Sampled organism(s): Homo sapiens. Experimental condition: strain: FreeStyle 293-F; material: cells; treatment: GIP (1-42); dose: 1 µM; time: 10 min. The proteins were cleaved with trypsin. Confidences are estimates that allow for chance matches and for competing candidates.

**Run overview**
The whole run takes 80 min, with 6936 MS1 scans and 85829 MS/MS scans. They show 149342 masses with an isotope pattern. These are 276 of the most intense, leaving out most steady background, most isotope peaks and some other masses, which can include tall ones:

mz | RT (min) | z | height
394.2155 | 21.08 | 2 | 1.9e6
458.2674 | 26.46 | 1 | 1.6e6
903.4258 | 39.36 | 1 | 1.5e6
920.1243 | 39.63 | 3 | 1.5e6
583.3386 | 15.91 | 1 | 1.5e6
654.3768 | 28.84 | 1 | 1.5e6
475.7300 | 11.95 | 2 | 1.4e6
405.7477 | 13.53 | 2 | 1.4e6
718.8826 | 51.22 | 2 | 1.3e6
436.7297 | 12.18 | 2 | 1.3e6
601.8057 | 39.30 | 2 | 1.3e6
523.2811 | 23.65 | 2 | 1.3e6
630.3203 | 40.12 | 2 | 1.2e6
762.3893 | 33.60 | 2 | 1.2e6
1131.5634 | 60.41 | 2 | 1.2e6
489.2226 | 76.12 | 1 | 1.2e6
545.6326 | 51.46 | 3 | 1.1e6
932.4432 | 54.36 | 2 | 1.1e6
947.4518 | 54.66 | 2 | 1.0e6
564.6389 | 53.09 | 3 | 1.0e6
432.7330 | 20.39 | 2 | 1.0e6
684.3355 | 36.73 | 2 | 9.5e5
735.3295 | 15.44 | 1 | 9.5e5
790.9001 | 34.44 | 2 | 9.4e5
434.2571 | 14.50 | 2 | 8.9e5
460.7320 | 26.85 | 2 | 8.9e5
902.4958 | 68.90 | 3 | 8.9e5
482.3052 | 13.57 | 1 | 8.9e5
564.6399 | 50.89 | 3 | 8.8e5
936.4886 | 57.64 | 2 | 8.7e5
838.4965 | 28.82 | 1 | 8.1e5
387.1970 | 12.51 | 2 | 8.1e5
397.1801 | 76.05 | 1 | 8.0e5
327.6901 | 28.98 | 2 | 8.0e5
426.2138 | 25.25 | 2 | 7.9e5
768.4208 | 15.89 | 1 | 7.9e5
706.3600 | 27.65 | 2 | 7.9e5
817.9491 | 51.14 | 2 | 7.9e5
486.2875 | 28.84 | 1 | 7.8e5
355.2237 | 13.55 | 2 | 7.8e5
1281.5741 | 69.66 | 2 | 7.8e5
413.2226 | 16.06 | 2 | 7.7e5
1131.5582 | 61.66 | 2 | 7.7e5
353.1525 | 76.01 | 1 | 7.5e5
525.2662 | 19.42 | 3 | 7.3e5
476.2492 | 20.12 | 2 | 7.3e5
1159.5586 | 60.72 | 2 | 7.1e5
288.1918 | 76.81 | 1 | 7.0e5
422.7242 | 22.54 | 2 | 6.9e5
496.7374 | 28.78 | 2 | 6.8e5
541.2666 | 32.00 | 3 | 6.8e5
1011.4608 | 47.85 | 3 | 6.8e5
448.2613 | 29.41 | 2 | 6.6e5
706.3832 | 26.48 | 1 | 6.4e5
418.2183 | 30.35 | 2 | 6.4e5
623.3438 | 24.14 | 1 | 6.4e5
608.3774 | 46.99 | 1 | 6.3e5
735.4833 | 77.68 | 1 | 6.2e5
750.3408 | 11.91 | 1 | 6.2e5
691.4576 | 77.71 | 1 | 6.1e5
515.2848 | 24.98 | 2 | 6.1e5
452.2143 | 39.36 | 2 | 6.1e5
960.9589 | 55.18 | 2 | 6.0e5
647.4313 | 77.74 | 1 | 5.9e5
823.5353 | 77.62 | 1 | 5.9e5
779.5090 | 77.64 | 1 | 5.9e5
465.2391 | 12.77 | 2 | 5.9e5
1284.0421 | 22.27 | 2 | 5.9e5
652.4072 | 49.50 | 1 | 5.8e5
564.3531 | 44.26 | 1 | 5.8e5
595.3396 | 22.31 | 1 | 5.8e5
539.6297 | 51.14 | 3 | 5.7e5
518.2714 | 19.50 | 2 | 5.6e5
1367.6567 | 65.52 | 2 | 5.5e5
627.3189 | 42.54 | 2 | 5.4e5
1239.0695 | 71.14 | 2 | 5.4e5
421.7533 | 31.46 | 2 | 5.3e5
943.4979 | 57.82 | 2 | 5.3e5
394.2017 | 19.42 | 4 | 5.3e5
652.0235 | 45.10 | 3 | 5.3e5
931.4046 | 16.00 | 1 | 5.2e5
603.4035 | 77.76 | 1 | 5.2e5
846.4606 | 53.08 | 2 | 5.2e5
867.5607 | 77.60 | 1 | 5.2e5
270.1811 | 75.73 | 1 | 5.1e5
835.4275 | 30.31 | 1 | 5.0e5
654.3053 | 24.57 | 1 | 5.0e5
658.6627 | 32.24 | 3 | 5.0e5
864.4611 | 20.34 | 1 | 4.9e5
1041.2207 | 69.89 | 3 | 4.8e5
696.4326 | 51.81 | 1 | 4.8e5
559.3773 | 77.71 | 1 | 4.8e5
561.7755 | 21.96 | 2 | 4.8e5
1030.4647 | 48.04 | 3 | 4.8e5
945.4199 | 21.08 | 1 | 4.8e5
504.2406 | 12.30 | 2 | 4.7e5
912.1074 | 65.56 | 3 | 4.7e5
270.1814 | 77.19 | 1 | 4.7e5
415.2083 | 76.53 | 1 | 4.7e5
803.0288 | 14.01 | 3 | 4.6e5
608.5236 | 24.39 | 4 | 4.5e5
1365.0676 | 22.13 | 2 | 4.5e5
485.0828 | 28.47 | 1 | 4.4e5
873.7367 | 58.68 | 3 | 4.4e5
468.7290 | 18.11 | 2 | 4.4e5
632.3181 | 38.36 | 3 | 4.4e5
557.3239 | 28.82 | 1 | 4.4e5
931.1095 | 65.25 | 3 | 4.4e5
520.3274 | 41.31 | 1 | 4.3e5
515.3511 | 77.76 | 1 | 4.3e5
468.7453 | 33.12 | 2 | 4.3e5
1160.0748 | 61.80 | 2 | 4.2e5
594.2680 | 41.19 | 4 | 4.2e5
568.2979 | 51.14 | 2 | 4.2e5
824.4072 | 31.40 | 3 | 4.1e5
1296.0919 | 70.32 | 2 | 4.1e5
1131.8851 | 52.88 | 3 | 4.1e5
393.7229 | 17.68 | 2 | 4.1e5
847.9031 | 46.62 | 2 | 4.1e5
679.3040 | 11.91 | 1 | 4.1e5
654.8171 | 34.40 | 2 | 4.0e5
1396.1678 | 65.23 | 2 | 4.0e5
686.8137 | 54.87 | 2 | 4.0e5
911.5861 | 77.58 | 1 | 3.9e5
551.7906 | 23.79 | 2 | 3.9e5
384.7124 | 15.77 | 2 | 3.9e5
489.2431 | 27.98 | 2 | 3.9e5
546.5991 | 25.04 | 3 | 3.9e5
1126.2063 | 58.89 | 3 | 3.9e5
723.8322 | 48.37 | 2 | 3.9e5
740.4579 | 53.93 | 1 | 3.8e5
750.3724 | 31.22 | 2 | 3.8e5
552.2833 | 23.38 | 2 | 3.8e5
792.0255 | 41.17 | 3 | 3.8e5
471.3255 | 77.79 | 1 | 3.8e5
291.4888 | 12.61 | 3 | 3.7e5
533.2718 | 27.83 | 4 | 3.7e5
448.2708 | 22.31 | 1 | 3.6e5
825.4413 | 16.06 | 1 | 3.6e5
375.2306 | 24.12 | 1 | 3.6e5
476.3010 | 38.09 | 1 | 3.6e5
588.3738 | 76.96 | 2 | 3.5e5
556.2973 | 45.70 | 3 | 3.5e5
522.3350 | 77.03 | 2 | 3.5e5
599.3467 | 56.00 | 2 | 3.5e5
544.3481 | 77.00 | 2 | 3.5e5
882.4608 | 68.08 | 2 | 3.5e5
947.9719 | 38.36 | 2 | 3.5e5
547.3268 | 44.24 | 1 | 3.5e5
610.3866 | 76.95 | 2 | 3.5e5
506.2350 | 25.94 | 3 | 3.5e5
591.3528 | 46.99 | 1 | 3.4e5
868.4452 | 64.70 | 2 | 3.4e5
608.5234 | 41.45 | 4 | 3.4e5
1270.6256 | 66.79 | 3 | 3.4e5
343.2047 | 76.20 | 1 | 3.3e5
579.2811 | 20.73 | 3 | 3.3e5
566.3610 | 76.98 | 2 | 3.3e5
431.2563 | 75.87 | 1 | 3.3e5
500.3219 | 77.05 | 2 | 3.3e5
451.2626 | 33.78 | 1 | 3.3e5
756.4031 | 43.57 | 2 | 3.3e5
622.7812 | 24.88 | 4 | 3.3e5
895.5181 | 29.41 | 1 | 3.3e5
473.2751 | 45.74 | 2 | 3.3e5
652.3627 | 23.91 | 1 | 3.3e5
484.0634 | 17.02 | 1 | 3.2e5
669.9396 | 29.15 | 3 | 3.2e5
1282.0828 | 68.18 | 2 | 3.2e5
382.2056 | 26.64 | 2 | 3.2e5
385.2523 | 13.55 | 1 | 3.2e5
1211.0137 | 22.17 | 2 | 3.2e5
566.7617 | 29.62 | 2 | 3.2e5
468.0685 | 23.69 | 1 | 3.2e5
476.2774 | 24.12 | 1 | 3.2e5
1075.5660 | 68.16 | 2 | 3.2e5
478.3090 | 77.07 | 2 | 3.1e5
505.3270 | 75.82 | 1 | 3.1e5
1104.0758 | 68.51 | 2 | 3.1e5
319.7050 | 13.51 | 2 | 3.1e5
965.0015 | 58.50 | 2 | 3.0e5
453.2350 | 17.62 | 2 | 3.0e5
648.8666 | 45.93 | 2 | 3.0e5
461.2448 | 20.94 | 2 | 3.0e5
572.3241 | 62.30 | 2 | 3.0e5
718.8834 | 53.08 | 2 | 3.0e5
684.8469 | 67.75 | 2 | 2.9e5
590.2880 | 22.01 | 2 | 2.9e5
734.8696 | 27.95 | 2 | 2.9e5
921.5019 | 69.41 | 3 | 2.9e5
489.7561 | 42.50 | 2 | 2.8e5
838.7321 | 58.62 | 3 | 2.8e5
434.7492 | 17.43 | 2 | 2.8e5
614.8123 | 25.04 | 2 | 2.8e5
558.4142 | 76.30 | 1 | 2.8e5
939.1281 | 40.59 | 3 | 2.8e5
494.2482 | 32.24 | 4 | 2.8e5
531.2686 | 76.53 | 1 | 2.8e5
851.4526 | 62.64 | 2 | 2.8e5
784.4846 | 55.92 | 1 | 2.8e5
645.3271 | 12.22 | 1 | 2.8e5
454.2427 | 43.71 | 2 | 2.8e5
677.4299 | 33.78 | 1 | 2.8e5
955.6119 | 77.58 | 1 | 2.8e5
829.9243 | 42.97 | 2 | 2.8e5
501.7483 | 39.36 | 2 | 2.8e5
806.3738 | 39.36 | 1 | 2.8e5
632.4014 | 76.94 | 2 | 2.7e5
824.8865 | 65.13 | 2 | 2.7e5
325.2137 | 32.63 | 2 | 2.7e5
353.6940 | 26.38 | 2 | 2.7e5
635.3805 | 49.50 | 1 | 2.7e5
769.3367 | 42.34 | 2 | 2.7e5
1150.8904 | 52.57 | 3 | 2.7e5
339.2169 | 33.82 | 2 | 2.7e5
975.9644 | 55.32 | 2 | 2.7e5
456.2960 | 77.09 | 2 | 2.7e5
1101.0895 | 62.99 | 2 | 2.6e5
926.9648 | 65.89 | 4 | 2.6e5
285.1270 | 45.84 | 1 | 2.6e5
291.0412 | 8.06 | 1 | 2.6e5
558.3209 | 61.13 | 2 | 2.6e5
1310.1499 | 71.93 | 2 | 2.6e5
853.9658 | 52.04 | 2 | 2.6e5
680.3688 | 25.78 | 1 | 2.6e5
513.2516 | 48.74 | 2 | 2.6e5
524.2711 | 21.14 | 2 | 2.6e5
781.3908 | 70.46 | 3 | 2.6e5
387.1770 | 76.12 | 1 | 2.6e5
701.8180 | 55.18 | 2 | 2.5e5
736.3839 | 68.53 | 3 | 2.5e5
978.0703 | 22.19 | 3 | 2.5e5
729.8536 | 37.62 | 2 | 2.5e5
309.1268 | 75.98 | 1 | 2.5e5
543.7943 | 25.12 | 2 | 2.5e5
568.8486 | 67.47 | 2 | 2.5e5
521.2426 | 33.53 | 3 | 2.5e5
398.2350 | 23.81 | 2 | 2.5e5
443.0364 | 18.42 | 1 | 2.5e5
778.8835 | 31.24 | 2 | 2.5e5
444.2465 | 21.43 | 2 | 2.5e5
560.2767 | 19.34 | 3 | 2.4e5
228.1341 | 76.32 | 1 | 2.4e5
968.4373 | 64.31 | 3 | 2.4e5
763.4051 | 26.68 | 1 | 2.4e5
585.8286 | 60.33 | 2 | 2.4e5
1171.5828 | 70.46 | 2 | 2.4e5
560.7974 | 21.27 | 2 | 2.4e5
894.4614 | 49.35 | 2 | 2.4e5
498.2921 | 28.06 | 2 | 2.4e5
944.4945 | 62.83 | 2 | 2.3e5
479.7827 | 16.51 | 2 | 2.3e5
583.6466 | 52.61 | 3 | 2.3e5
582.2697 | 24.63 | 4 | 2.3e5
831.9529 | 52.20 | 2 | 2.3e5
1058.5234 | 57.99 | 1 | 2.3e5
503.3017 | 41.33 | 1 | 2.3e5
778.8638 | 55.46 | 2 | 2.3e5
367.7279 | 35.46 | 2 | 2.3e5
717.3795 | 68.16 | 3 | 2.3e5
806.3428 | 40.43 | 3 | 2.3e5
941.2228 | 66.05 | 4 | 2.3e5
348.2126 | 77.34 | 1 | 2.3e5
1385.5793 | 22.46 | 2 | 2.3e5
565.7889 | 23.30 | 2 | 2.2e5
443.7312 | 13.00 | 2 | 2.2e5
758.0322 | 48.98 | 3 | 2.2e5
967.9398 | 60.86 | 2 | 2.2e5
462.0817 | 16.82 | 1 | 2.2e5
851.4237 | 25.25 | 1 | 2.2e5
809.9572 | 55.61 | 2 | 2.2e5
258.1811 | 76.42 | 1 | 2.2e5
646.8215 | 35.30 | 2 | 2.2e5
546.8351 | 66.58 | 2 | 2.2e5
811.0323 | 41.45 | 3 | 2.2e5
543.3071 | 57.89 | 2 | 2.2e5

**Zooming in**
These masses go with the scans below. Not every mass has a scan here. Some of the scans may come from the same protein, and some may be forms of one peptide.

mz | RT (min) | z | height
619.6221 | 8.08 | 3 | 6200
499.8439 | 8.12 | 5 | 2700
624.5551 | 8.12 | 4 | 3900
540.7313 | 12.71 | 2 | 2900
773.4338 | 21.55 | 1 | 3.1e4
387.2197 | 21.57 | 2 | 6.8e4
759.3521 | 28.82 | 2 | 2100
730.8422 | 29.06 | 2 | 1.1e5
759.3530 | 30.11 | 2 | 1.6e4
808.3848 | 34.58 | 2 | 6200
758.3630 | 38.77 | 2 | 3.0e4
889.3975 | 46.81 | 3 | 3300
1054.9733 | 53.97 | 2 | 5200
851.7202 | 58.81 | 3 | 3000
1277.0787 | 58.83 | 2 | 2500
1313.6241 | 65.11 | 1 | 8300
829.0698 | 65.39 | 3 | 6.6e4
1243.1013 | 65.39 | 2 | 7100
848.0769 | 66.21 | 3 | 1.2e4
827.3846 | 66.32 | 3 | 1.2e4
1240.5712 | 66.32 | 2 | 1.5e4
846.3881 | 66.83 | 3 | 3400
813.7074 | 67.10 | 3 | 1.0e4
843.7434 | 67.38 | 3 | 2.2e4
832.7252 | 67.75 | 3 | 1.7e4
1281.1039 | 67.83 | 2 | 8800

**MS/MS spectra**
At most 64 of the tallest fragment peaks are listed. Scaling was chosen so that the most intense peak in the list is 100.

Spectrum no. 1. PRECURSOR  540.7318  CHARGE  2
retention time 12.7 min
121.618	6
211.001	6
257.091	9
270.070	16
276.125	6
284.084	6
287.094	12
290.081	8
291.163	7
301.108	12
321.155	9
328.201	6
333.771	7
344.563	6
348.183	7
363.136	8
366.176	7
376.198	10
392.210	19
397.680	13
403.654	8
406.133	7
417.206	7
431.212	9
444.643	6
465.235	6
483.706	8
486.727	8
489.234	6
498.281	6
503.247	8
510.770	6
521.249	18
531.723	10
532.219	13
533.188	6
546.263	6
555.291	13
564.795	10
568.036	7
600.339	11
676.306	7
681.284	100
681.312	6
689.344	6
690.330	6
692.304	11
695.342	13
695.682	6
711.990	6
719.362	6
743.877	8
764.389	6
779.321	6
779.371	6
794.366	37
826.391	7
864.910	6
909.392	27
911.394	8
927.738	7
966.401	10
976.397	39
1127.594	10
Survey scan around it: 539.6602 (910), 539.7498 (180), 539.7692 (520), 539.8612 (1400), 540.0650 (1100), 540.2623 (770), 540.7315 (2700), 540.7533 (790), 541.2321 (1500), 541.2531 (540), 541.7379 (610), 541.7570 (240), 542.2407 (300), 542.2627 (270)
Likeliest peptide: NGDIC(cam)ETSGK (very strong)
Source protein: Survival motor neuron protein (SMN1, Q16637)
Peak annotations: 681.284 y6; 794.366 y7; 909.392 y8; 392.210 y4; 521.249 y5; 270.070 b3-NH3; 397.680 y7++; 532.219 p-NH3++; 287.094 b3; 966.401 y9; 531.723 p-H2O++; 483.706 y9++; 503.247 y5-H2O; 291.163 y3

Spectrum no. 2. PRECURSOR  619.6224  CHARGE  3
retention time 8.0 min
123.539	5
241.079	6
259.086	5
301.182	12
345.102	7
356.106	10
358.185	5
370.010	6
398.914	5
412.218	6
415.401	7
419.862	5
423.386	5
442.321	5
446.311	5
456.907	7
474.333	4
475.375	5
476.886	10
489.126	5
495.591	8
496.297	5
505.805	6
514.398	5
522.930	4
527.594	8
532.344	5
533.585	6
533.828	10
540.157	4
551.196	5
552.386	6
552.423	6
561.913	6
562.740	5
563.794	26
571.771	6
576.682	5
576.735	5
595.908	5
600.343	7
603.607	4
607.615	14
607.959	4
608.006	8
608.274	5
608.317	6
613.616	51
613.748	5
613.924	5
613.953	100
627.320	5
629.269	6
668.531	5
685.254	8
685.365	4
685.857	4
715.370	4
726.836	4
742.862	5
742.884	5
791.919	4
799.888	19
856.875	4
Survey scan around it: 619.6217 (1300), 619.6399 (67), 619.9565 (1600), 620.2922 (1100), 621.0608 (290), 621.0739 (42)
Likeliest peptide: EEDNN(deam)KPGKEDGNKPGK (weak) or EEDN(deam)NKPGKEDGNKPGK (very weak)
Source protein: Immunoglobulin G-binding protein A (spa, P38507, Staphylococcus aureus), a common contaminant, if the peptide is right
Peak annotations (best match): 613.953 p-NH3+++; 613.616 p-H2O+++; 563.794 y11++; 799.888 y15++; 301.182 y3; 356.106 b3-H2O; 600.343 y6; 345.102 int. DNN(deam); 241.079 b2-H2O; 629.269 b11++; 412.218 int. PGKE; 358.185 y7++; 562.740 b10-H2O++; 685.365 y13++; 715.370 y7

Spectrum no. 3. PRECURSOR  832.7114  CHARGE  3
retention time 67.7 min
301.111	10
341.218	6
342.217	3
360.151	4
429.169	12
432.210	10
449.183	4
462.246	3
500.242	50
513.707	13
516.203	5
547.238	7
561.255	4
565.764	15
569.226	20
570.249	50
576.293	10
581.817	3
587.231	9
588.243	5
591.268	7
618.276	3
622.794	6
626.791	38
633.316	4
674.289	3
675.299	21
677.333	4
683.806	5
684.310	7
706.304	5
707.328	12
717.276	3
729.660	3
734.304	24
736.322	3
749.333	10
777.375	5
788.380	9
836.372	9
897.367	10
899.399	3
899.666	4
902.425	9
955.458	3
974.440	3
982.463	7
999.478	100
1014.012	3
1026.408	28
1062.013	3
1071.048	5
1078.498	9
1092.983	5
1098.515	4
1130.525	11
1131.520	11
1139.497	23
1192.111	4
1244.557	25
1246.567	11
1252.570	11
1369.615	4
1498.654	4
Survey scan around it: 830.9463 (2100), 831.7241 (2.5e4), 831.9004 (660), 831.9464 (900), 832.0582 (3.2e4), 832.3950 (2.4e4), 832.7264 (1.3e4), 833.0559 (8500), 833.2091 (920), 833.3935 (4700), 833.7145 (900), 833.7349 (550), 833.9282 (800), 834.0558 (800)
Likeliest peptide: D(cam)QQSAFYEILNMPNLNEEQR (very weak) or (cam)-DQQSAFYEILNMPNLNEEQR (very weak)
Source protein: Immunoglobulin G-binding protein A (spa, P38507, Staphylococcus aureus), a common contaminant, if the peptide is right
Peak annotations (best match): 999.478 y8; 500.242 y8++; 1026.408 b8; 1244.557 y10; 734.304 b6; 1139.497 b9; 675.299 y5; 569.226 b5-H2O; 565.764 y9++; 429.169 b3; 1131.520 y9 13C; 1130.525 y9; 1252.570 b10; 897.367 b7; 301.111 b2; 788.380 y6; 902.425 y7; 587.231 b5; 341.218 int. ILN; 516.203 b4; 561.255 y4; 1098.515 y18++; 955.458 y15++; 717.276 b6-NH3

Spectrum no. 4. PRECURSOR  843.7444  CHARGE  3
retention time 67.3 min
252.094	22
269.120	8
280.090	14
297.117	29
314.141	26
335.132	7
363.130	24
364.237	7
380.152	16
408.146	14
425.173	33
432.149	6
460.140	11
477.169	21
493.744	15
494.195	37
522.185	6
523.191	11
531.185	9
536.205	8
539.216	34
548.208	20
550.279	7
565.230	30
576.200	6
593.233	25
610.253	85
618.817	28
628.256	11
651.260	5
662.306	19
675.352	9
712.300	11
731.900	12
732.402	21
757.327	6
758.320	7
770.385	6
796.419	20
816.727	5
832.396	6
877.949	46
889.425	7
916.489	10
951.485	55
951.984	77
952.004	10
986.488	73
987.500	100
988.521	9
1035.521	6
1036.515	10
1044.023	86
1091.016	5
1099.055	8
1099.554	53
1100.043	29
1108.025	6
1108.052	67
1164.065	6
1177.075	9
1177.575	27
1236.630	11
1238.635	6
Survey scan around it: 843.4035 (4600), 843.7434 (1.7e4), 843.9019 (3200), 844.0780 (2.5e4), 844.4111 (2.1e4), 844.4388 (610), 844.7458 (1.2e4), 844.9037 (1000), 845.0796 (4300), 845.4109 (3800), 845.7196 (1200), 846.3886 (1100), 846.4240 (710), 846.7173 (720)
Likeliest peptide: (cam)-EQQNAFYEILHLPNLTEEQR (weak) or E(cam)QQNAFYEILHLPNLTEEQR (very weak)
Source protein: Immunoglobulin G-binding protein A (spa, P38507, Staphylococcus aureus), a common contaminant, if the peptide is right
Peak annotations (best match): 1044.023 y17++; 610.253 b5-H2O; 951.984 y15++ 13C; 986.488 y8; 1108.052 y18++; 951.485 y15++; 1099.554 y9; 877.949 y14++; 539.216 b4-H2O; 425.173 b3-H2O; 297.117 b2-H2O; 618.817 y10++; 314.141 int. QNA; 732.402 y12++ 13C; 796.419 y13++; 662.306 y5; 493.744 y8++; 731.900 y12++; 1236.630 y10; 628.256 b5; 675.352 y11++; 1099.055 y18-H2O++; 889.425 y7; 550.279 y9++; 1035.521 y17-NH3++; 757.327 b6-H2O

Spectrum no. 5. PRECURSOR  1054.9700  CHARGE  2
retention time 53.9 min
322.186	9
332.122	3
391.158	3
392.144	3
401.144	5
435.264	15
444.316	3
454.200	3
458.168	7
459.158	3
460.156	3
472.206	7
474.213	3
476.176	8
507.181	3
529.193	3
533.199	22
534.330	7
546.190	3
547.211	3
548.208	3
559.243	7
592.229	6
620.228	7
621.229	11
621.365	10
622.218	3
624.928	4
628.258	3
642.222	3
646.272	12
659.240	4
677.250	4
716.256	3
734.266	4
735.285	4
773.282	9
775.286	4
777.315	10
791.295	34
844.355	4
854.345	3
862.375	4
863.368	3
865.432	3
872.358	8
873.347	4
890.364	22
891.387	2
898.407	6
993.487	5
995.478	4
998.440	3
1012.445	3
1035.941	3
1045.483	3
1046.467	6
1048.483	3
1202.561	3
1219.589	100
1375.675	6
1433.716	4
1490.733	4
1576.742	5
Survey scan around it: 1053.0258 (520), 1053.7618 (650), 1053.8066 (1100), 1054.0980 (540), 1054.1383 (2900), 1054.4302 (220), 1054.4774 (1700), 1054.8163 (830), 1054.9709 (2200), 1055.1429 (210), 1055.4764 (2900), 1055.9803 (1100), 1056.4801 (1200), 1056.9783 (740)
Likeliest peptide: (ac)-AMSSGGSGGGVPEQEDSVLFR (very strong)
Source protein: Survival motor neuron protein (SMN1, Q16637)
Peak annotations: 1219.589 y10; 791.295 b10; 533.199 b6; 890.364 b11; 435.264 y3; 621.365 y5; 773.282 b10-H2O; 322.186 y2; 872.358 b11-H2O; 476.176 b5; 458.168 b5-H2O; 534.330 y4; 620.228 b7; 1046.467 p-NH3++; 1375.675 y12; 592.229 a7; 401.144 b4-H2O; 993.487 y8; 1576.742 y15; 659.240 b8-H2O; 734.266 b9; 677.250 b8; 998.440 y20++; 1202.561 y10-NH3; 865.432 y7; 716.256 b9-H2O; 332.122 b3

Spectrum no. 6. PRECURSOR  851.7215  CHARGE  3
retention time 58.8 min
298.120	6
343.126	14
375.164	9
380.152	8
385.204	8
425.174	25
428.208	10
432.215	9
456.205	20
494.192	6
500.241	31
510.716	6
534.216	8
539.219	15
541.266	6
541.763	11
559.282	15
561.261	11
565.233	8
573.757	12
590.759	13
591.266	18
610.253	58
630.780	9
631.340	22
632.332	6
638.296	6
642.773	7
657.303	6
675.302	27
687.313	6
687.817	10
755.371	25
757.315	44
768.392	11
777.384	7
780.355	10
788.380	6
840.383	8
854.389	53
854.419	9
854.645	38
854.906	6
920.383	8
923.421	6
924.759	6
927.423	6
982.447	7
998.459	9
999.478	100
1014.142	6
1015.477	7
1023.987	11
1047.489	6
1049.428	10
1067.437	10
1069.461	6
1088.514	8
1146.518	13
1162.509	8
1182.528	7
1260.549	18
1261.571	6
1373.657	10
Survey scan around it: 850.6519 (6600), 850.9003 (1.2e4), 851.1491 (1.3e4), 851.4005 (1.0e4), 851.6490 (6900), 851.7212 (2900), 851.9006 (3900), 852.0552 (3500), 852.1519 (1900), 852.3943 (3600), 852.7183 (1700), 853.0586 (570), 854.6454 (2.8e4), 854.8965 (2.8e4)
Likeliest peptide: no reliable match

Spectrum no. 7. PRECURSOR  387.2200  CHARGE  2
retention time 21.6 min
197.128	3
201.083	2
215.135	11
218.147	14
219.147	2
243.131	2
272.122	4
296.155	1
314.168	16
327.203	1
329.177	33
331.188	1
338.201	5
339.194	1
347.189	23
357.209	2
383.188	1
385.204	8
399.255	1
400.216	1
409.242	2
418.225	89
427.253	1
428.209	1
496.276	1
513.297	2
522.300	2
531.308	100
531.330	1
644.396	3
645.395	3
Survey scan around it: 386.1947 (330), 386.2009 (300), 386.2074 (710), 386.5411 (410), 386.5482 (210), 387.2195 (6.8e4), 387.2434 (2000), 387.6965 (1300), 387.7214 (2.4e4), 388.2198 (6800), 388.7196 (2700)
Likeliest peptide: EILAEAK (very strong)
Source protein: Immunoglobulin G-binding protein A (spa, P38507, Staphylococcus aureus) (or a close relative), a common contaminant
Peak annotations: 531.308 y5; 418.225 y4; 329.177 y3-H2O; 347.189 y3; 314.168 int. LAE; 218.147 y2; 215.135 a2; 385.204 int. LAEA; 338.201 b3-H2O; 272.122 int. AEA; 644.396 y6; 513.297 y5-H2O; 201.083 int. AE; 243.131 b2; 409.242 b4-H2O; 400.216 y4-H2O; 399.255 a4; 296.155 int. LAE-H2O; 427.253 b4

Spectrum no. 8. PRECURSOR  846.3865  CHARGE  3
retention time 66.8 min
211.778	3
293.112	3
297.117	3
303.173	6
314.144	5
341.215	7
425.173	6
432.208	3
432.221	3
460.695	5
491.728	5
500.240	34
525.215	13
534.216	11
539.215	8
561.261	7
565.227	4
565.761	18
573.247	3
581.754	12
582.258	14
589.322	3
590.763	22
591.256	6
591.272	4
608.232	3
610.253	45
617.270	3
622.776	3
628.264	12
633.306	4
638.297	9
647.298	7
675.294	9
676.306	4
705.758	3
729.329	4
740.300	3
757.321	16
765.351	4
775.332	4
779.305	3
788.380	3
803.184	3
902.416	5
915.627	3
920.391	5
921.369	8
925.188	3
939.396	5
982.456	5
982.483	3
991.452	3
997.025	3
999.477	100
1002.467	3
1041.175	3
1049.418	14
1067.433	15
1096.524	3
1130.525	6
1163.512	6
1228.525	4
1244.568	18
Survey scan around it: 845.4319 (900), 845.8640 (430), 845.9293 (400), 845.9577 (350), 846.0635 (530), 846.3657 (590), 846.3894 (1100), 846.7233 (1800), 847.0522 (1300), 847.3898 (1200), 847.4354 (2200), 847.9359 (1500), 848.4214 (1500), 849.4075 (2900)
Likeliest peptide: (cam)-EQQNAFYEILNMPNLNEEQR (weak) or E(cam)QQNAFYEILNMPNLNEEQR (very weak)
Source protein: Immunoglobulin G-binding protein A (spa, P38507, Staphylococcus aureus), a common contaminant, if the peptide is right
Peak annotations (best match): 999.477 y8; 610.253 b5-H2O; 500.240 y8++; 1244.568 y10; 565.761 y9++; 757.321 b6-H2O; 1067.433 b8; 1049.418 b8-H2O; 628.264 b5; 675.294 y5; 539.215 b4-H2O; 921.369 b7-NH3; 341.215 int. ILN; 561.261 y4; 1163.512 b9-NH3; 1130.525 y9; 303.173 y2; 425.173 b3-H2O; 920.391 b7-H2O; 902.416 y7; 491.728 y8-NH3++; 314.144 int. QNA; 982.456 y8-NH3; 775.332 b6; 297.117 b2-H2O; 622.776 y10++; 432.221 y3; 788.380 y6; 293.112 int. YE

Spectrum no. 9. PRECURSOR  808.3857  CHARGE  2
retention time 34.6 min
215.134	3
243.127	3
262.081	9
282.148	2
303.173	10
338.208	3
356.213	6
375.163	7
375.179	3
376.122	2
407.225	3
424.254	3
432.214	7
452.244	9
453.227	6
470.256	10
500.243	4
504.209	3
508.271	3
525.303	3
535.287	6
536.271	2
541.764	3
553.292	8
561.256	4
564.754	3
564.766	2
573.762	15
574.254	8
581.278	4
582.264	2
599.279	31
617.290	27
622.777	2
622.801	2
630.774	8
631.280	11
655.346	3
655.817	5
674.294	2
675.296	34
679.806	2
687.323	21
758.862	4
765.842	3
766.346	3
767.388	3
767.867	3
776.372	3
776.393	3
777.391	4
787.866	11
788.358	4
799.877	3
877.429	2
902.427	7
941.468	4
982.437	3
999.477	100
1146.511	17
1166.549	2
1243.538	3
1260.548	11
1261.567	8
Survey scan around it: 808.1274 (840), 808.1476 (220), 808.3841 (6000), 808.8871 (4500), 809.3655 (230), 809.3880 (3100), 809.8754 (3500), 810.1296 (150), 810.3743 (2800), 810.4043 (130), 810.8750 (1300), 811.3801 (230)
Likeliest peptide: EILNM(ox)PNLNEEQR (very strong)
Source protein: Immunoglobulin G-binding protein A (spa, P38507, Staphylococcus aureus), a common contaminant
Peak annotations: 999.477 y8; 675.296 y5; 599.279 b5-H2O; 617.290 b5; 687.323 y11++; 1146.511 y9; 573.762 y9++; 1260.548 y10; 631.280 y10++ 13C; 303.173 y2; 470.256 b4; 262.081 int. NM(ox); 452.244 b4-H2O; 553.292 b5-CH4SO; 630.774 y10++; 432.214 y3; 375.163 int. LNM(ox); 902.427 y7; 356.213 b3; 453.227 b4-NH3; 500.243 y8++; 561.256 y4; 941.468 b8; 215.134 a2; 243.127 b2; 1243.538 y10-NH3; 799.877 p-NH3++; 338.208 b3-H2O; 564.754 y9-H2O++; 982.437 y8-NH3; 1166.549 b10-H2O

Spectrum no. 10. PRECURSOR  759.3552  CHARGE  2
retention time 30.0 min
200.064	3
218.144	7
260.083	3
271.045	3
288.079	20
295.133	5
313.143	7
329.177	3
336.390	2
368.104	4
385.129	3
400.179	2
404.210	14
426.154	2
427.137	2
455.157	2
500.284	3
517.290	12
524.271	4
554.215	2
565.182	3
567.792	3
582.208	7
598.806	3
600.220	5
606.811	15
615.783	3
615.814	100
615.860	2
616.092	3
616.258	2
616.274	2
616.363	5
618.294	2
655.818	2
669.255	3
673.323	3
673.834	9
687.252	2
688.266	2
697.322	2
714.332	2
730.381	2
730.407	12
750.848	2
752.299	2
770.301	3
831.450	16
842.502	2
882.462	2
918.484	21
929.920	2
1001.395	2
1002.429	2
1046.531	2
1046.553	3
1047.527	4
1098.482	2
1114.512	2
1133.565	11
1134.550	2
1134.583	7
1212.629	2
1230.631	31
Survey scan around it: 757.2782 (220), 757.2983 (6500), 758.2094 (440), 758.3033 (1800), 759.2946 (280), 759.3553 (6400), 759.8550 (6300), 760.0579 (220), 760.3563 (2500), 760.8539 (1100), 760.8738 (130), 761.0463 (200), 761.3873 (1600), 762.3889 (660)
Likeliest peptide: (cam)-DDPSQSTNVLGEAK (moderate) or D(cam)DPSQSTNVLGEAK (very weak)
Source protein: Immunoglobulin G-binding protein A (spa, P38507, Staphylococcus aureus), a common contaminant
Peak annotations (best match): 615.814 y12++; 1230.631 y12; 918.484 y9; 288.079 b2; 831.450 y8; 606.811 y12-H2O++; 404.210 y4; 730.407 y7; 517.290 y5; 1133.565 y11; 218.144 y2; 582.208 b5-H2O; 616.363 y6; 600.220 b5; 260.083 a2; 385.129 b3; 669.255 b6-H2O; 329.177 y3-H2O; 770.301 b7-H2O; 1046.553 y10; 673.323 y13++; 750.848 p-NH3++; 1114.512 b10; 1212.629 y12-H2O; 1001.395 b9; 400.179 int. PSQS; 687.252 b6

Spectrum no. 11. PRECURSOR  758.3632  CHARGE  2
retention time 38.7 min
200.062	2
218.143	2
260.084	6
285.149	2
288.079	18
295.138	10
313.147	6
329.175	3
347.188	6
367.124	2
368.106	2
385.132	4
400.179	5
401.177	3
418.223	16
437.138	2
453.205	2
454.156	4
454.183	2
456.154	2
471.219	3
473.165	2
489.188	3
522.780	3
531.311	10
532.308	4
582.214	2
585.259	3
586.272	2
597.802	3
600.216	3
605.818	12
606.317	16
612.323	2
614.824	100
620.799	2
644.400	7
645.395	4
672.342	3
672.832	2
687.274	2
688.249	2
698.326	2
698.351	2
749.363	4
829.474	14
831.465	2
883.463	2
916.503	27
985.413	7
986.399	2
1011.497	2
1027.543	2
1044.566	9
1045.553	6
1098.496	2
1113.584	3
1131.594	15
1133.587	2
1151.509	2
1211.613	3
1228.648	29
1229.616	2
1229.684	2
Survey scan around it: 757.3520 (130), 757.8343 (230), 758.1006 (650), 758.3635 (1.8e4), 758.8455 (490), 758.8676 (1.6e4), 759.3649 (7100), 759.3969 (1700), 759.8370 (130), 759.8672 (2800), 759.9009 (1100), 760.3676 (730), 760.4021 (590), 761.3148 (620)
Likeliest peptide: (cam)-DDPSQSANLLAEAK (moderate) or D(cam)DPSQSANLLAEAK (very weak)
Source protein: Immunoglobulin G-binding protein A (spa, P38507, Staphylococcus aureus), a common contaminant
Peak annotations (best match): 614.824 y12++; 1228.648 y12; 916.503 y9; 288.079 b2; 418.223 y4; 606.317 y12-NH3++; 1131.594 y11; 829.474 y8; 605.818 y12-H2O++; 531.311 y5; 295.138 int. PSQ-H2O; 1044.566 y10; 644.400 y6; 985.413 b9; 260.084 a2; 313.147 int. PSQ; 347.188 y3; 400.179 int. PSQS; 454.156 b4-H2O; 385.132 b3; 749.363 p-H2O++; 672.342 y13++; 600.216 b5; 329.175 y3-H2O; 1113.584 y11-H2O; 522.780 y10++; 471.219 int. PSQSA; 1211.613 y12-NH3; 585.259 int. PSQSAN; 401.177 int. QSAN; 582.214 b5-H2O; 1098.496 b10; 367.124 b3-H2O; 1027.543 y10-NH3; 1151.509 b11-H2O

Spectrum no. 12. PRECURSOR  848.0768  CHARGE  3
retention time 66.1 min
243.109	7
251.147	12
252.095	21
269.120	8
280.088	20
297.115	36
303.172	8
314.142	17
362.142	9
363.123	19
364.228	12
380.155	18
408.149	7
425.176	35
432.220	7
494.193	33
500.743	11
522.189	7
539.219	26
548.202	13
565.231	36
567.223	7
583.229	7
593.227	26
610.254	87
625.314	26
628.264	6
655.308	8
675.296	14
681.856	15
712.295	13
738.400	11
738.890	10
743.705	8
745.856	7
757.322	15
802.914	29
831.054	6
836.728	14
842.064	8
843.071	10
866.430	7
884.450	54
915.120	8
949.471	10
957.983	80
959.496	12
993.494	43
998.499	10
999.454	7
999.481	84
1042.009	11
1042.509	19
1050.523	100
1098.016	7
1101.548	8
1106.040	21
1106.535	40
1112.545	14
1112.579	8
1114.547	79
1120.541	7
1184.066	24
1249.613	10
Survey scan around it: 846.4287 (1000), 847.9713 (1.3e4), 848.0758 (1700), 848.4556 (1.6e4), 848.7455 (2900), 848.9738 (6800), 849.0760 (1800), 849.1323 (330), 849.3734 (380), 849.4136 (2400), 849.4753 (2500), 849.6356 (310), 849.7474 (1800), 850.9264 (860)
Likeliest peptide: (cam)-EQQNAFYEILHLPNLNEEQR (weak) or E(cam)QQNAFYEILHLPNLNEEQR (very weak)
Source protein: Immunoglobulin G-binding protein A (spa, P38507, Staphylococcus aureus), a common contaminant, if the peptide is right
Peak annotations (best match): 1050.523 y17++; 610.254 b5-H2O; 999.481 y8; 957.983 y15++; 1114.547 y18++; 884.450 y14++; 993.494 y16++; 1106.535 y18-NH3++ 13C; 297.115 b2-H2O; 425.176 b3-H2O; 802.914 y13++; 625.314 y10++; 539.219 b4-H2O; 1106.040 y18-NH3++; 1042.509 y17-NH3++ 13C; 314.142 int. QNA; 757.322 b6-H2O; 681.856 y11++; 675.296 y5; 251.147 int. LH; 1042.009 y17-NH3++; 738.400 y12++; 949.471 y15-NH3++; 1249.613 y10; 303.172 y2; 1112.579 y9; 842.064 p-H2O+++; 243.109 int. QN; 432.220 y3; 1120.541 b18++; 628.264 b5

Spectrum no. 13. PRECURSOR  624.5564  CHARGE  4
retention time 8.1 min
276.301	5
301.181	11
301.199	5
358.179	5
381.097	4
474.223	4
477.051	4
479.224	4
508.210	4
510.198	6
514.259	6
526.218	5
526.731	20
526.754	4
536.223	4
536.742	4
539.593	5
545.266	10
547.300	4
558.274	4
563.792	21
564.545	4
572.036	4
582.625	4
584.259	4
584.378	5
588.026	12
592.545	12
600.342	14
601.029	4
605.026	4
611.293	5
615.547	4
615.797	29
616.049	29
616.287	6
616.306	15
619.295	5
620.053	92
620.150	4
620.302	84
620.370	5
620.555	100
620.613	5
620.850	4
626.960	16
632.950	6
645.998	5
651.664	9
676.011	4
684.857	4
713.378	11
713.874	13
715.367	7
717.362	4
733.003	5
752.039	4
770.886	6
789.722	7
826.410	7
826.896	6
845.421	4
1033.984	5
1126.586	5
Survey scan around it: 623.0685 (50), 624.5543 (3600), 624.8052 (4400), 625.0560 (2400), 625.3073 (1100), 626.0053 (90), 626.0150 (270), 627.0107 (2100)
Likeliest peptide: EDGNKPGKEDGNKPGKEDGNKPGK (strong)
Source protein: Immunoglobulin G-binding protein A (spa, P38507, Staphylococcus aureus), a common contaminant
Peak annotations: 620.555 p-NH3++++ 13C; 620.053 p-H2O++++; 620.302 p-NH3++++; 563.792 y11++; 526.731 b10-H2O++; 600.342 y6; 713.874 y14++ 13C; 713.378 y14++; 301.181 y3; 826.410 b8; 715.367 y7; 826.896 y16-NH3++; 514.259 y15+++; 770.886 y15++; 1033.984 b20++; 1126.586 y11; 526.218 b5-H2O; 684.857 y13++

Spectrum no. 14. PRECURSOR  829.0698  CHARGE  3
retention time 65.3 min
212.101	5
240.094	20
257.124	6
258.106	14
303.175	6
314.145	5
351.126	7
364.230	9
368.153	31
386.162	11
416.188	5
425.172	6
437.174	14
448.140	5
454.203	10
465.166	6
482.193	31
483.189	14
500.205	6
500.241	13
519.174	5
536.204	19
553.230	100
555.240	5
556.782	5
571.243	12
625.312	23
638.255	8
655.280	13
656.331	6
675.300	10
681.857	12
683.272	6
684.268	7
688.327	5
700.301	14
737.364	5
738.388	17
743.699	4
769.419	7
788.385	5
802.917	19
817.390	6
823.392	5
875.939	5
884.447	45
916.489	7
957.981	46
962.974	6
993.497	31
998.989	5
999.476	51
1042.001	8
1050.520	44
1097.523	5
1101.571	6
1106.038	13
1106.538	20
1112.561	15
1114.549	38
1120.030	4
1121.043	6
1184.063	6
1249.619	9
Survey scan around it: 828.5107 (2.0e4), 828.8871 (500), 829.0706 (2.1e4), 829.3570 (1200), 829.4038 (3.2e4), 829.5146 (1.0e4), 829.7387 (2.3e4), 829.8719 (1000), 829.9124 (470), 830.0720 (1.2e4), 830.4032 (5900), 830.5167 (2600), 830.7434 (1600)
Likeliest peptide: EQQNAFYEILHLPNLNEEQR (very strong)
Source protein: Immunoglobulin G-binding protein A (spa, P38507, Staphylococcus aureus), a common contaminant
Peak annotations: 553.230 b5-H2O; 999.476 y8; 957.981 y15++; 884.447 y14++; 1050.520 y17++; 1114.549 y18++; 368.153 b3-H2O; 993.497 y16++; 482.193 b4-H2O; 625.312 y10++; 1106.538 y18-NH3++ 13C; 240.094 b2-H2O; 802.917 y13++; 738.388 y12++; 1112.561 y9; 700.301 b6-H2O; 258.106 b2; 500.241 y8++; 1106.038 y18-NH3++; 681.857 y11++; 571.243 b5; 386.162 b3; 675.300 y5; 1249.619 y10; 364.230 int. ILH; 1042.001 y17-NH3++; 500.205 b4; 962.974 b16++; 303.175 y2; 257.124 int. QQ; 823.392 p-NH3+++; 788.385 y6; 314.145 int. QNA; 212.101 int. PN; 556.782 y9++; 875.939 y14-NH3++

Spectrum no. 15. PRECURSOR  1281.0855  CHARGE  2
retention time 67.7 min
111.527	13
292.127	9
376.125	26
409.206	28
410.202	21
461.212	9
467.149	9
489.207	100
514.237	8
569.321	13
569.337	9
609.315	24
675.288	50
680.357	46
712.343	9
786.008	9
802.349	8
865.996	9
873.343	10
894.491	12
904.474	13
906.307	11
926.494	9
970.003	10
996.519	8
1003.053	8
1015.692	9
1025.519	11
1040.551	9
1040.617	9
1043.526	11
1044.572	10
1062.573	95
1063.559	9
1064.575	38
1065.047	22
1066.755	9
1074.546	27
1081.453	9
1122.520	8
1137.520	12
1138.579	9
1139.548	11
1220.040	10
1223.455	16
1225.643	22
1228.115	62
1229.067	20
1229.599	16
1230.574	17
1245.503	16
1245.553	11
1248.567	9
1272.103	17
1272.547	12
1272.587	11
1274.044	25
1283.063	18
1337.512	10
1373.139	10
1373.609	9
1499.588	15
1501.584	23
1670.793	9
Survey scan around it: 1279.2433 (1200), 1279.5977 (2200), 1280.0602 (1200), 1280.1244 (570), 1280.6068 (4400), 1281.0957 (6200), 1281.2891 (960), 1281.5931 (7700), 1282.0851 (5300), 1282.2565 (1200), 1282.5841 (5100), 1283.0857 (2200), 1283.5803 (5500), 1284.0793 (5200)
Likeliest peptide: (cam)-C(cam)SAIWSEDGC(cam)IYPATIASIDFK (moderate)
Source protein: Survival motor neuron protein (SMN1, Q16637), if the peptide is right
Peak annotations: 489.207 b4; 1062.573 y10; 675.288 b5; 680.357 y6; 409.206 y3; 376.125 b3; 609.315 y5; 1225.643 y11; 1223.455 b10; 1499.588 b12; 894.491 y8; 1272.587 p-NH3++; 1044.572 y10-H2O; 873.343 b7-H2O; 1670.793 y15; 461.212 a4

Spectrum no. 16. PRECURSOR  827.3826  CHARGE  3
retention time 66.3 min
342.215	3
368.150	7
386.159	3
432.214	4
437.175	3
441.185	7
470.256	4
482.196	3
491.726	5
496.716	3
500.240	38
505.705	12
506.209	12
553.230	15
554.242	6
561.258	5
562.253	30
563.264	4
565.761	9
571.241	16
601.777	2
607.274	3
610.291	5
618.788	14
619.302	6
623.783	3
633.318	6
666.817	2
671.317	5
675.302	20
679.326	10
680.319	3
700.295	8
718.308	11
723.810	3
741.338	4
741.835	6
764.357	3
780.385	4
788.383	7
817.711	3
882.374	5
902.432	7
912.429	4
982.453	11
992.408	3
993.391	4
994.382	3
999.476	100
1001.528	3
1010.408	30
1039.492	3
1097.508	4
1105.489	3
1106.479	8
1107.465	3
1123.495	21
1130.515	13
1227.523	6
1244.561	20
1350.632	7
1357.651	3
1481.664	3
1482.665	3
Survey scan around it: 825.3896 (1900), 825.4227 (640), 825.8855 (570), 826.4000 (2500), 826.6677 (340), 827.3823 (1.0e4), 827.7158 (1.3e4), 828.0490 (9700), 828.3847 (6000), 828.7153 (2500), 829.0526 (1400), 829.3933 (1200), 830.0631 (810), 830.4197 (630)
Compared with scan 9, the neutral mass is about 864.37 Da heavier. Recurring here: that scan's y3, y4, y5, y7, y8 and y8++. Moved by the same mass: that scan's b5 to 1481.664 (b12 here).
Likeliest peptide: EQQNAFYEILNMPNLNEEQR (very strong)
Source protein: Immunoglobulin G-binding protein A (spa, P38507, Staphylococcus aureus), a common contaminant
Peak annotations: 999.476 y8; 500.240 y8++; 1010.408 b8; 1123.495 b9; 1244.561 y10; 675.302 y5; 571.241 b5; 553.230 b5-H2O; 1130.515 y9; 718.308 b6; 982.453 y8-NH3; 679.326 y11++; 565.761 y9++; 700.295 b6-H2O; 1106.479 b9-NH3; 1350.632 b11; 902.432 y7; 368.150 b3-H2O; 788.383 y6; 1227.523 y10-NH3; 491.726 y8-NH3++; 561.258 y4; 993.391 b8-NH3; 470.256 int. EILN; 432.214 y3; 1357.651 y11; 1105.489 b9-H2O; 1039.492 y17-NH3++; 1482.665 b12 13C; 1481.664 b12; 992.408 b8-H2O; 482.196 b4-H2O; 386.159 b3

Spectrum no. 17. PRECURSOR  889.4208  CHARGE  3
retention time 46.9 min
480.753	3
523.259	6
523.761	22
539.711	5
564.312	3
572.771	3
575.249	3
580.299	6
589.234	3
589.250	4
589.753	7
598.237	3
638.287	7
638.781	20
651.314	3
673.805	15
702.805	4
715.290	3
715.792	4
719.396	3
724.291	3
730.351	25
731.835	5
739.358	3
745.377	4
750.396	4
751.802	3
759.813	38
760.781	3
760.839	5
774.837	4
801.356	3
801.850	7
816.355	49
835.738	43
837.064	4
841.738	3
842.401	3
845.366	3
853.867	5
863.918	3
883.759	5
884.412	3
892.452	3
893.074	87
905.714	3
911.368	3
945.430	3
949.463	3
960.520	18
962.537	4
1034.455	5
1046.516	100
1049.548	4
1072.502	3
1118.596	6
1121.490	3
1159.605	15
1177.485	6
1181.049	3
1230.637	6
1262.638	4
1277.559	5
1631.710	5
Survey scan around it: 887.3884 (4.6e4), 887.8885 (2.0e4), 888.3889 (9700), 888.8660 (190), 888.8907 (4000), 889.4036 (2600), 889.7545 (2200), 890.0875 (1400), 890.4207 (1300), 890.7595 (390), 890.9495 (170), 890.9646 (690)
Likeliest peptide: not identified

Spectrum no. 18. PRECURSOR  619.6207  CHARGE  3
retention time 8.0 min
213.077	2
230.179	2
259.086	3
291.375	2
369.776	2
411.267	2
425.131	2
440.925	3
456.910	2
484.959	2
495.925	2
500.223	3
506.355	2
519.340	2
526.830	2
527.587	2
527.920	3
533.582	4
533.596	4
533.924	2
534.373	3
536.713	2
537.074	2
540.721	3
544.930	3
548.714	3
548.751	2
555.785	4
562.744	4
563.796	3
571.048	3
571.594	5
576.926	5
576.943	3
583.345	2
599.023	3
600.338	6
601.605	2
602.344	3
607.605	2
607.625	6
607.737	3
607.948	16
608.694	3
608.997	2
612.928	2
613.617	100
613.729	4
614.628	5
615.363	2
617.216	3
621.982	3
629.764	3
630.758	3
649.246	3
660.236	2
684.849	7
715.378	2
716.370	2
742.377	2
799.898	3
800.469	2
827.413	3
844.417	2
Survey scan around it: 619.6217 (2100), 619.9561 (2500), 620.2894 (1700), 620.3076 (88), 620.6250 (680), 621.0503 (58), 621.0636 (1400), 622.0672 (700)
Likeliest peptide: EEDNN(deam)KPGKEDGNKPGK (very weak) or EEDN(deam)NKPGKEDGNKPGK (very weak)
Source protein: Immunoglobulin G-binding protein A (spa, P38507, Staphylococcus aureus), a common contaminant, if the peptide is right
Peak annotations (best match): 613.617 p-H2O+++; 600.338 y6; 562.744 b10-H2O++; 533.596 y15+++; 563.796 y11++; 799.898 y15++; 715.378 y7; 844.417 y8; 742.377 y14++

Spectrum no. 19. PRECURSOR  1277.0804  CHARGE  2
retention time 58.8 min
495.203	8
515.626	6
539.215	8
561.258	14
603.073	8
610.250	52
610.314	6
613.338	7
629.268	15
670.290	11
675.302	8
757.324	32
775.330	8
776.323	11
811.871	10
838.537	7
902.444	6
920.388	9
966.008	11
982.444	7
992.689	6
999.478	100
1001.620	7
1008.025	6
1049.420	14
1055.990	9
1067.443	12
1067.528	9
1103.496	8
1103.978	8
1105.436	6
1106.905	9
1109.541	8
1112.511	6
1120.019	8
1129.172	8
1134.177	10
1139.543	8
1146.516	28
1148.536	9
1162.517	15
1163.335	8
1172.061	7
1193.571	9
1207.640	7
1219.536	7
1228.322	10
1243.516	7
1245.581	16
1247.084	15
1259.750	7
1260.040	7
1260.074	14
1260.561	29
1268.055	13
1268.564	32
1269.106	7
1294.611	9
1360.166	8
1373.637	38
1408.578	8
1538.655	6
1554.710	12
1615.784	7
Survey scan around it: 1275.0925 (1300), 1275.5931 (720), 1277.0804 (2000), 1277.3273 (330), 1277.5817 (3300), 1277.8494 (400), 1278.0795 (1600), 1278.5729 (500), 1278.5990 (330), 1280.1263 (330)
Likeliest peptide: (cam)-EQQNAFYEILNM(ox)PNLNEEQR (very weak) or E(cam)QQNAFYEILNM(ox)PNLNEEQR (very weak)
Source protein: Immunoglobulin G-binding protein A (spa, P38507, Staphylococcus aureus), a common contaminant, if the peptide is right
Peak annotations (best match): 999.478 y8; 610.250 b5-H2O; 1373.637 y11; 1268.564 p-NH3++; 757.324 b6-H2O; 1260.561 y10; 1146.516 y9; 1162.517 b9-H2O; 1049.420 b8-H2O; 561.258 y4; 1067.443 b8; 1055.990 y17++; 920.388 b7-H2O; 539.215 b4-H2O; 1120.019 y18++; 775.330 b6; 675.302 y5; 1243.516 y10-NH3; 1615.784 y13; 982.444 y8-NH3

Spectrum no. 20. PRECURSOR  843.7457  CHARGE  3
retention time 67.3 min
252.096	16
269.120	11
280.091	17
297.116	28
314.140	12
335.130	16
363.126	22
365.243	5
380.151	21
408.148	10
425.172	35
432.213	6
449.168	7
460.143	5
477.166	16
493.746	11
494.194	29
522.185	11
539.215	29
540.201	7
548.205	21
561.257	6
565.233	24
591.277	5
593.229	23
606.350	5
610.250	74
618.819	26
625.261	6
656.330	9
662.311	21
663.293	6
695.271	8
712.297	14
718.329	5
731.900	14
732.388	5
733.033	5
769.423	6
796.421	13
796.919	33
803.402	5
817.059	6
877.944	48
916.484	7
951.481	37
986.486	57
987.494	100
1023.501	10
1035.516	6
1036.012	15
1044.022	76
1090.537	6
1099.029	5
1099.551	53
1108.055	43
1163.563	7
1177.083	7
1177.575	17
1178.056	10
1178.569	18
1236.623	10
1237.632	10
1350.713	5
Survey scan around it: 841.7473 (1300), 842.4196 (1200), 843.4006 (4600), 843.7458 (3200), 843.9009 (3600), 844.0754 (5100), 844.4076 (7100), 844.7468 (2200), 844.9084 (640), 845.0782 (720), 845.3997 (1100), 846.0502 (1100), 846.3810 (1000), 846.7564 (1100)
Likeliest peptide: E(cam)QQNAFYEILHLPNLTEEQR (very weak) or (cam)-EQQNAFYEILHLPNLTEEQR (very weak)
Source protein: Immunoglobulin G-binding protein A (spa, P38507, Staphylococcus aureus), a common contaminant, if the peptide is right
Peak annotations (best match): 1044.022 y17++; 610.250 b5-H2O; 986.486 y8; 1099.551 y18-NH3++; 877.944 y14++; 1108.055 y18++; 951.481 y15++; 425.172 b3-H2O; 539.215 b4-H2O; 297.116 b2-H2O; 618.819 y10++; 662.311 y5; 1036.012 y17-NH3++ 13C; 731.900 y12++; 796.421 y13++; 493.746 y8++; 1237.632 y10 13C; 1236.623 y10; 1178.056 b19++; 1163.563 y19-NH3++; 540.201 b4-NH3; 432.213 y3; 1035.516 y17-NH3++; 561.257 y4; 1099.029 y18-H2O++

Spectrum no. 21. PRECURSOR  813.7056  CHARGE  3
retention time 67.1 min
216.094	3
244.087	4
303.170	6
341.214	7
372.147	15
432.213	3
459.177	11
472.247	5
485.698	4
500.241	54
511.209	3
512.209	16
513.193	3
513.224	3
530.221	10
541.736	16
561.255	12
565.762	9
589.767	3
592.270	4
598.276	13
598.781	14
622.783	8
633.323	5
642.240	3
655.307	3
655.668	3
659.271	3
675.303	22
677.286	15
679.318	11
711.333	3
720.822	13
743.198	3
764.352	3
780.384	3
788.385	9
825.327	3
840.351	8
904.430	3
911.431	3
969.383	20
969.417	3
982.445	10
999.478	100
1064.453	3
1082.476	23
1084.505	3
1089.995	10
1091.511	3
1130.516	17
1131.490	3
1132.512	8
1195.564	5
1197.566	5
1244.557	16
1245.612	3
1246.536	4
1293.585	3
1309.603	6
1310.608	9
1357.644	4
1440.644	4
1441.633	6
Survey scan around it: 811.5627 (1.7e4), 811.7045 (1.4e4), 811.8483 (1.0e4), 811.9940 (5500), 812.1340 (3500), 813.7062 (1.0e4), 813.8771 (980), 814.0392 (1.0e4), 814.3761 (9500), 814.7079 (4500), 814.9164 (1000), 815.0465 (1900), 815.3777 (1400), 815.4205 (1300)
Compared with scan 9, this peptide measures about 823.34 Da heavier. Shared peaks include that scan's y2, y3, y4, y5, y8 and y8++. Shifted by that mass: scan 9's b5 to 1440.644 (b12 here).
Likeliest peptide: DQQSAFYEILNMPNLNEEQR (very strong)
Source protein: Immunoglobulin G-binding protein A (spa, P38507, Staphylococcus aureus), a common contaminant
Peak annotations: 999.478 y8; 500.241 y8++; 1082.476 b9; 675.303 y5; 969.383 b8; 1130.516 y9; 512.209 b5-H2O; 1244.557 y10; 677.286 b6; 372.147 b3; 561.255 y4; 679.318 y11++; 459.177 b4; 1089.995 y18-NH3++; 982.445 y8-NH3; 530.221 b5; 565.762 y9++; 1310.608 b11 13C; 788.385 y6; 622.783 y10++; 840.351 b7; 341.214 int. ILN; 303.170 y2; 1309.603 b11; 1195.564 b10; 1357.644 y11; 1440.644 b12; 244.087 b2; 1064.453 b9-H2O; 659.271 b6-H2O; 432.213 y3; 513.193 b5-NH3; 216.094 a2

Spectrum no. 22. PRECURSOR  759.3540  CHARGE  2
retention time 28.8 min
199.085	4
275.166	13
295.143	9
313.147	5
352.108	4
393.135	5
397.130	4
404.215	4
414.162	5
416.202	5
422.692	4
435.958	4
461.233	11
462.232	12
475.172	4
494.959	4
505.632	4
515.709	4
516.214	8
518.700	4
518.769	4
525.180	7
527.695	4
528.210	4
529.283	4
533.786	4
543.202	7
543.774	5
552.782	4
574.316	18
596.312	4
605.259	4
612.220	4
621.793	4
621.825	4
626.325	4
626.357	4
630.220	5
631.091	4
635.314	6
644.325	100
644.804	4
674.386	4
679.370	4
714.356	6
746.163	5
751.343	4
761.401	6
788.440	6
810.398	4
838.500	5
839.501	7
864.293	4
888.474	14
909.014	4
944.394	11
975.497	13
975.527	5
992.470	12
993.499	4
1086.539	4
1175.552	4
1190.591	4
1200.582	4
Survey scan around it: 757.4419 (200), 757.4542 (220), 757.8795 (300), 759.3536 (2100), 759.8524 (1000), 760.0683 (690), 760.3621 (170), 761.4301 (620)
Likeliest peptide: DDPSQSTNVLGE(cam)AK (weak) or DDPSQSTNVLGEAK(cam) (very weak)
Source protein: Immunoglobulin G-binding protein A (spa, P38507, Staphylococcus aureus), a common contaminant, if the peptide is right
Peak annotations (best match): 644.325 y12++; 574.316 y5; 888.474 y8; 975.497 y9; 944.394 b9; 461.233 y4; 543.202 b5; 635.314 y12-H2O++; 543.774 y10-NH3++; 313.147 int. PSQ; 397.130 b4-H2O; 1086.539 y10-NH3; 612.220 b6-H2O; 1190.591 y11; 404.215 y3

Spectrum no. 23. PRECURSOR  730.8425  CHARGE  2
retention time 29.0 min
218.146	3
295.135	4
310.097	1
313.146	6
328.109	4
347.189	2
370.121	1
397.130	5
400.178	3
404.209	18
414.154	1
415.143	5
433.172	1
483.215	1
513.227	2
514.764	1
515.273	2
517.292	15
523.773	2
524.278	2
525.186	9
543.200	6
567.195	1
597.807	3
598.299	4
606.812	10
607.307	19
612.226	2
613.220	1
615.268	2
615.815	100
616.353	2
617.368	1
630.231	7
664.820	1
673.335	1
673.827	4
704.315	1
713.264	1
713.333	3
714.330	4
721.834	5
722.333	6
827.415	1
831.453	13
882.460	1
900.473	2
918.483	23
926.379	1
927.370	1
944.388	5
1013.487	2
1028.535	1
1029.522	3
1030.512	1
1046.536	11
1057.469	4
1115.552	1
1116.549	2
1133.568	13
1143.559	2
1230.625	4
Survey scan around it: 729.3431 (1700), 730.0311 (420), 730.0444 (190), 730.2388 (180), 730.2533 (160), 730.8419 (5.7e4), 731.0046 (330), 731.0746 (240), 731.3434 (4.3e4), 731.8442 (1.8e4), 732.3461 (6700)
Likeliest peptide: DDPSQSTNVLGEAK (very strong)
Source protein: Immunoglobulin G-binding protein A (spa, P38507, Staphylococcus aureus), a common contaminant
Peak annotations: 615.815 y12++; 918.483 y9; 607.307 y12-NH3++; 404.209 y4; 517.292 y5; 1133.568 y11; 831.453 y8; 1046.536 y10; 606.812 y12-H2O++; 525.186 b5-H2O; 630.231 b6; 313.146 int. PSQ; 722.333 p-NH3++; 543.200 b5; 944.388 b9; 415.143 b4; 721.834 p-H2O++; 397.130 b4-H2O; 1230.625 y12; 295.135 int. PSQ-H2O; 1057.469 b10; 328.109 b3; 400.178 int. PSQS; 1029.522 y10-NH3; 218.146 y2; 524.278 y10++ 13C; 1116.549 y11-NH3; 616.353 y6; 612.226 b6-H2O; 615.268 int. PSQSTN; 347.189 y3; 523.773 y10++; 900.473 y9-H2O; 673.335 y13++; 514.764 y10-H2O++; 713.264 b7-H2O; 1115.552 y11-H2O; 927.370 b9-NH3; 926.379 b9-H2O; 310.097 b3-H2O; 1028.535 y10-H2O; 664.820 y13-NH3++

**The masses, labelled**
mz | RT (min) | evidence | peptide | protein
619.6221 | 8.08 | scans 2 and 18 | EEDNN(deam)KPGKEDGNKPGK (only a guess) | spa of Staphylococcus aureus, a contaminant, if the peptide is right
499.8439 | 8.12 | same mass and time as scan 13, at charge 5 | EDGNKPGKEDGNKPGKEDGNKPGK | spa of Staphylococcus aureus, a contaminant
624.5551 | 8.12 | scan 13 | EDGNKPGKEDGNKPGKEDGNKPGK | spa of Staphylococcus aureus, a contaminant
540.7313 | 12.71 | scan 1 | NGDIC(cam)ETSGK | SMN1
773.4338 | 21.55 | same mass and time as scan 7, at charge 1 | EILAEAK | spa of Staphylococcus aureus (or a close relative), a contaminant
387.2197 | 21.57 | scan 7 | EILAEAK | spa of Staphylococcus aureus (or a close relative), a contaminant
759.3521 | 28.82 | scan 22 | DDPSQSTNVLGE(cam)AK (only a guess) | spa of Staphylococcus aureus, a contaminant, if the peptide is right
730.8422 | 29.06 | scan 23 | DDPSQSTNVLGEAK | spa of Staphylococcus aureus, a contaminant
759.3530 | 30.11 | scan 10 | (cam)-DDPSQSTNVLGEAK (site uncertain) | spa of Staphylococcus aureus, a contaminant
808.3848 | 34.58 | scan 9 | EILNM(ox)PNLNEEQR | spa of Staphylococcus aureus, a contaminant
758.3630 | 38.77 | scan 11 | (cam)-DDPSQSANLLAEAK (site uncertain) | spa of Staphylococcus aureus, a contaminant
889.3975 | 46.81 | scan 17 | unlabelled | -
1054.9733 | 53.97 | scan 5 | (ac)-AMSSGGSGGGVPEQEDSVLFR | SMN1
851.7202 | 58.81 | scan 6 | unlabelled | -
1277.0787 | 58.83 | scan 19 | (cam)-EQQNAFYEILNM(ox)PNLNEEQR (only a guess) | spa of Staphylococcus aureus, a contaminant, if the peptide is right
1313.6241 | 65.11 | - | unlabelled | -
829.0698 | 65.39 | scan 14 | EQQNAFYEILHLPNLNEEQR | spa of Staphylococcus aureus, a contaminant
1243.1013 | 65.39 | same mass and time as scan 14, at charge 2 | EQQNAFYEILHLPNLNEEQR | spa of Staphylococcus aureus, a contaminant
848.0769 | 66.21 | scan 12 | (cam)-EQQNAFYEILHLPNLNEEQR (only a guess) | spa of Staphylococcus aureus, a contaminant, if the peptide is right
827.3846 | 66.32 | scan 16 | EQQNAFYEILNMPNLNEEQR | spa of Staphylococcus aureus, a contaminant
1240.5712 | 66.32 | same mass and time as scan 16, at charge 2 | EQQNAFYEILNMPNLNEEQR | spa of Staphylococcus aureus, a contaminant
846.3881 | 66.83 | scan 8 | (cam)-EQQNAFYEILNMPNLNEEQR (uncertain) | spa of Staphylococcus aureus, a contaminant, if the peptide is right
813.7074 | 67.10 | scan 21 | DQQSAFYEILNMPNLNEEQR | spa of Staphylococcus aureus, a contaminant
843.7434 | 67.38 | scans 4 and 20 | (cam)-EQQNAFYEILHLPNLTEEQR (only a guess) | spa of Staphylococcus aureus, a contaminant, if the peptide is right
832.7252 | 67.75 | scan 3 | D(cam)QQSAFYEILNMPNLNEEQR (only a guess) | spa of Staphylococcus aureus, a contaminant, if the peptide is right
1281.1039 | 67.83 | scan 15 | (cam)-C(cam)SAIWSEDGC(cam)IYPATIASIDFK (uncertain) | SMN1, if the peptide is right

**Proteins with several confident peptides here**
- Scans 1 and 5: 2 peptides of Survival motor neuron protein (SMN1, Q16637). These scans cover residues 2-22 and 56-65 of its 294 residues. Scan 15 may belong here too.
- Scans 7, 9, 10, 11, 13, 14, 16, 21 and 23: 8 peptides of Immunoglobulin G-binding protein A (spa, P38507, Staphylococcus aureus), a common contaminant. These scans cover residues 103-122, 131-144, 161-180, 189-202, 219-238, 312-318 and 377-400 of its 508 residues. 1 of the peptides could also come from a close relative. Scans 2, 3, 4, 8, 12, 18, 19, 20 and 22 may belong here too.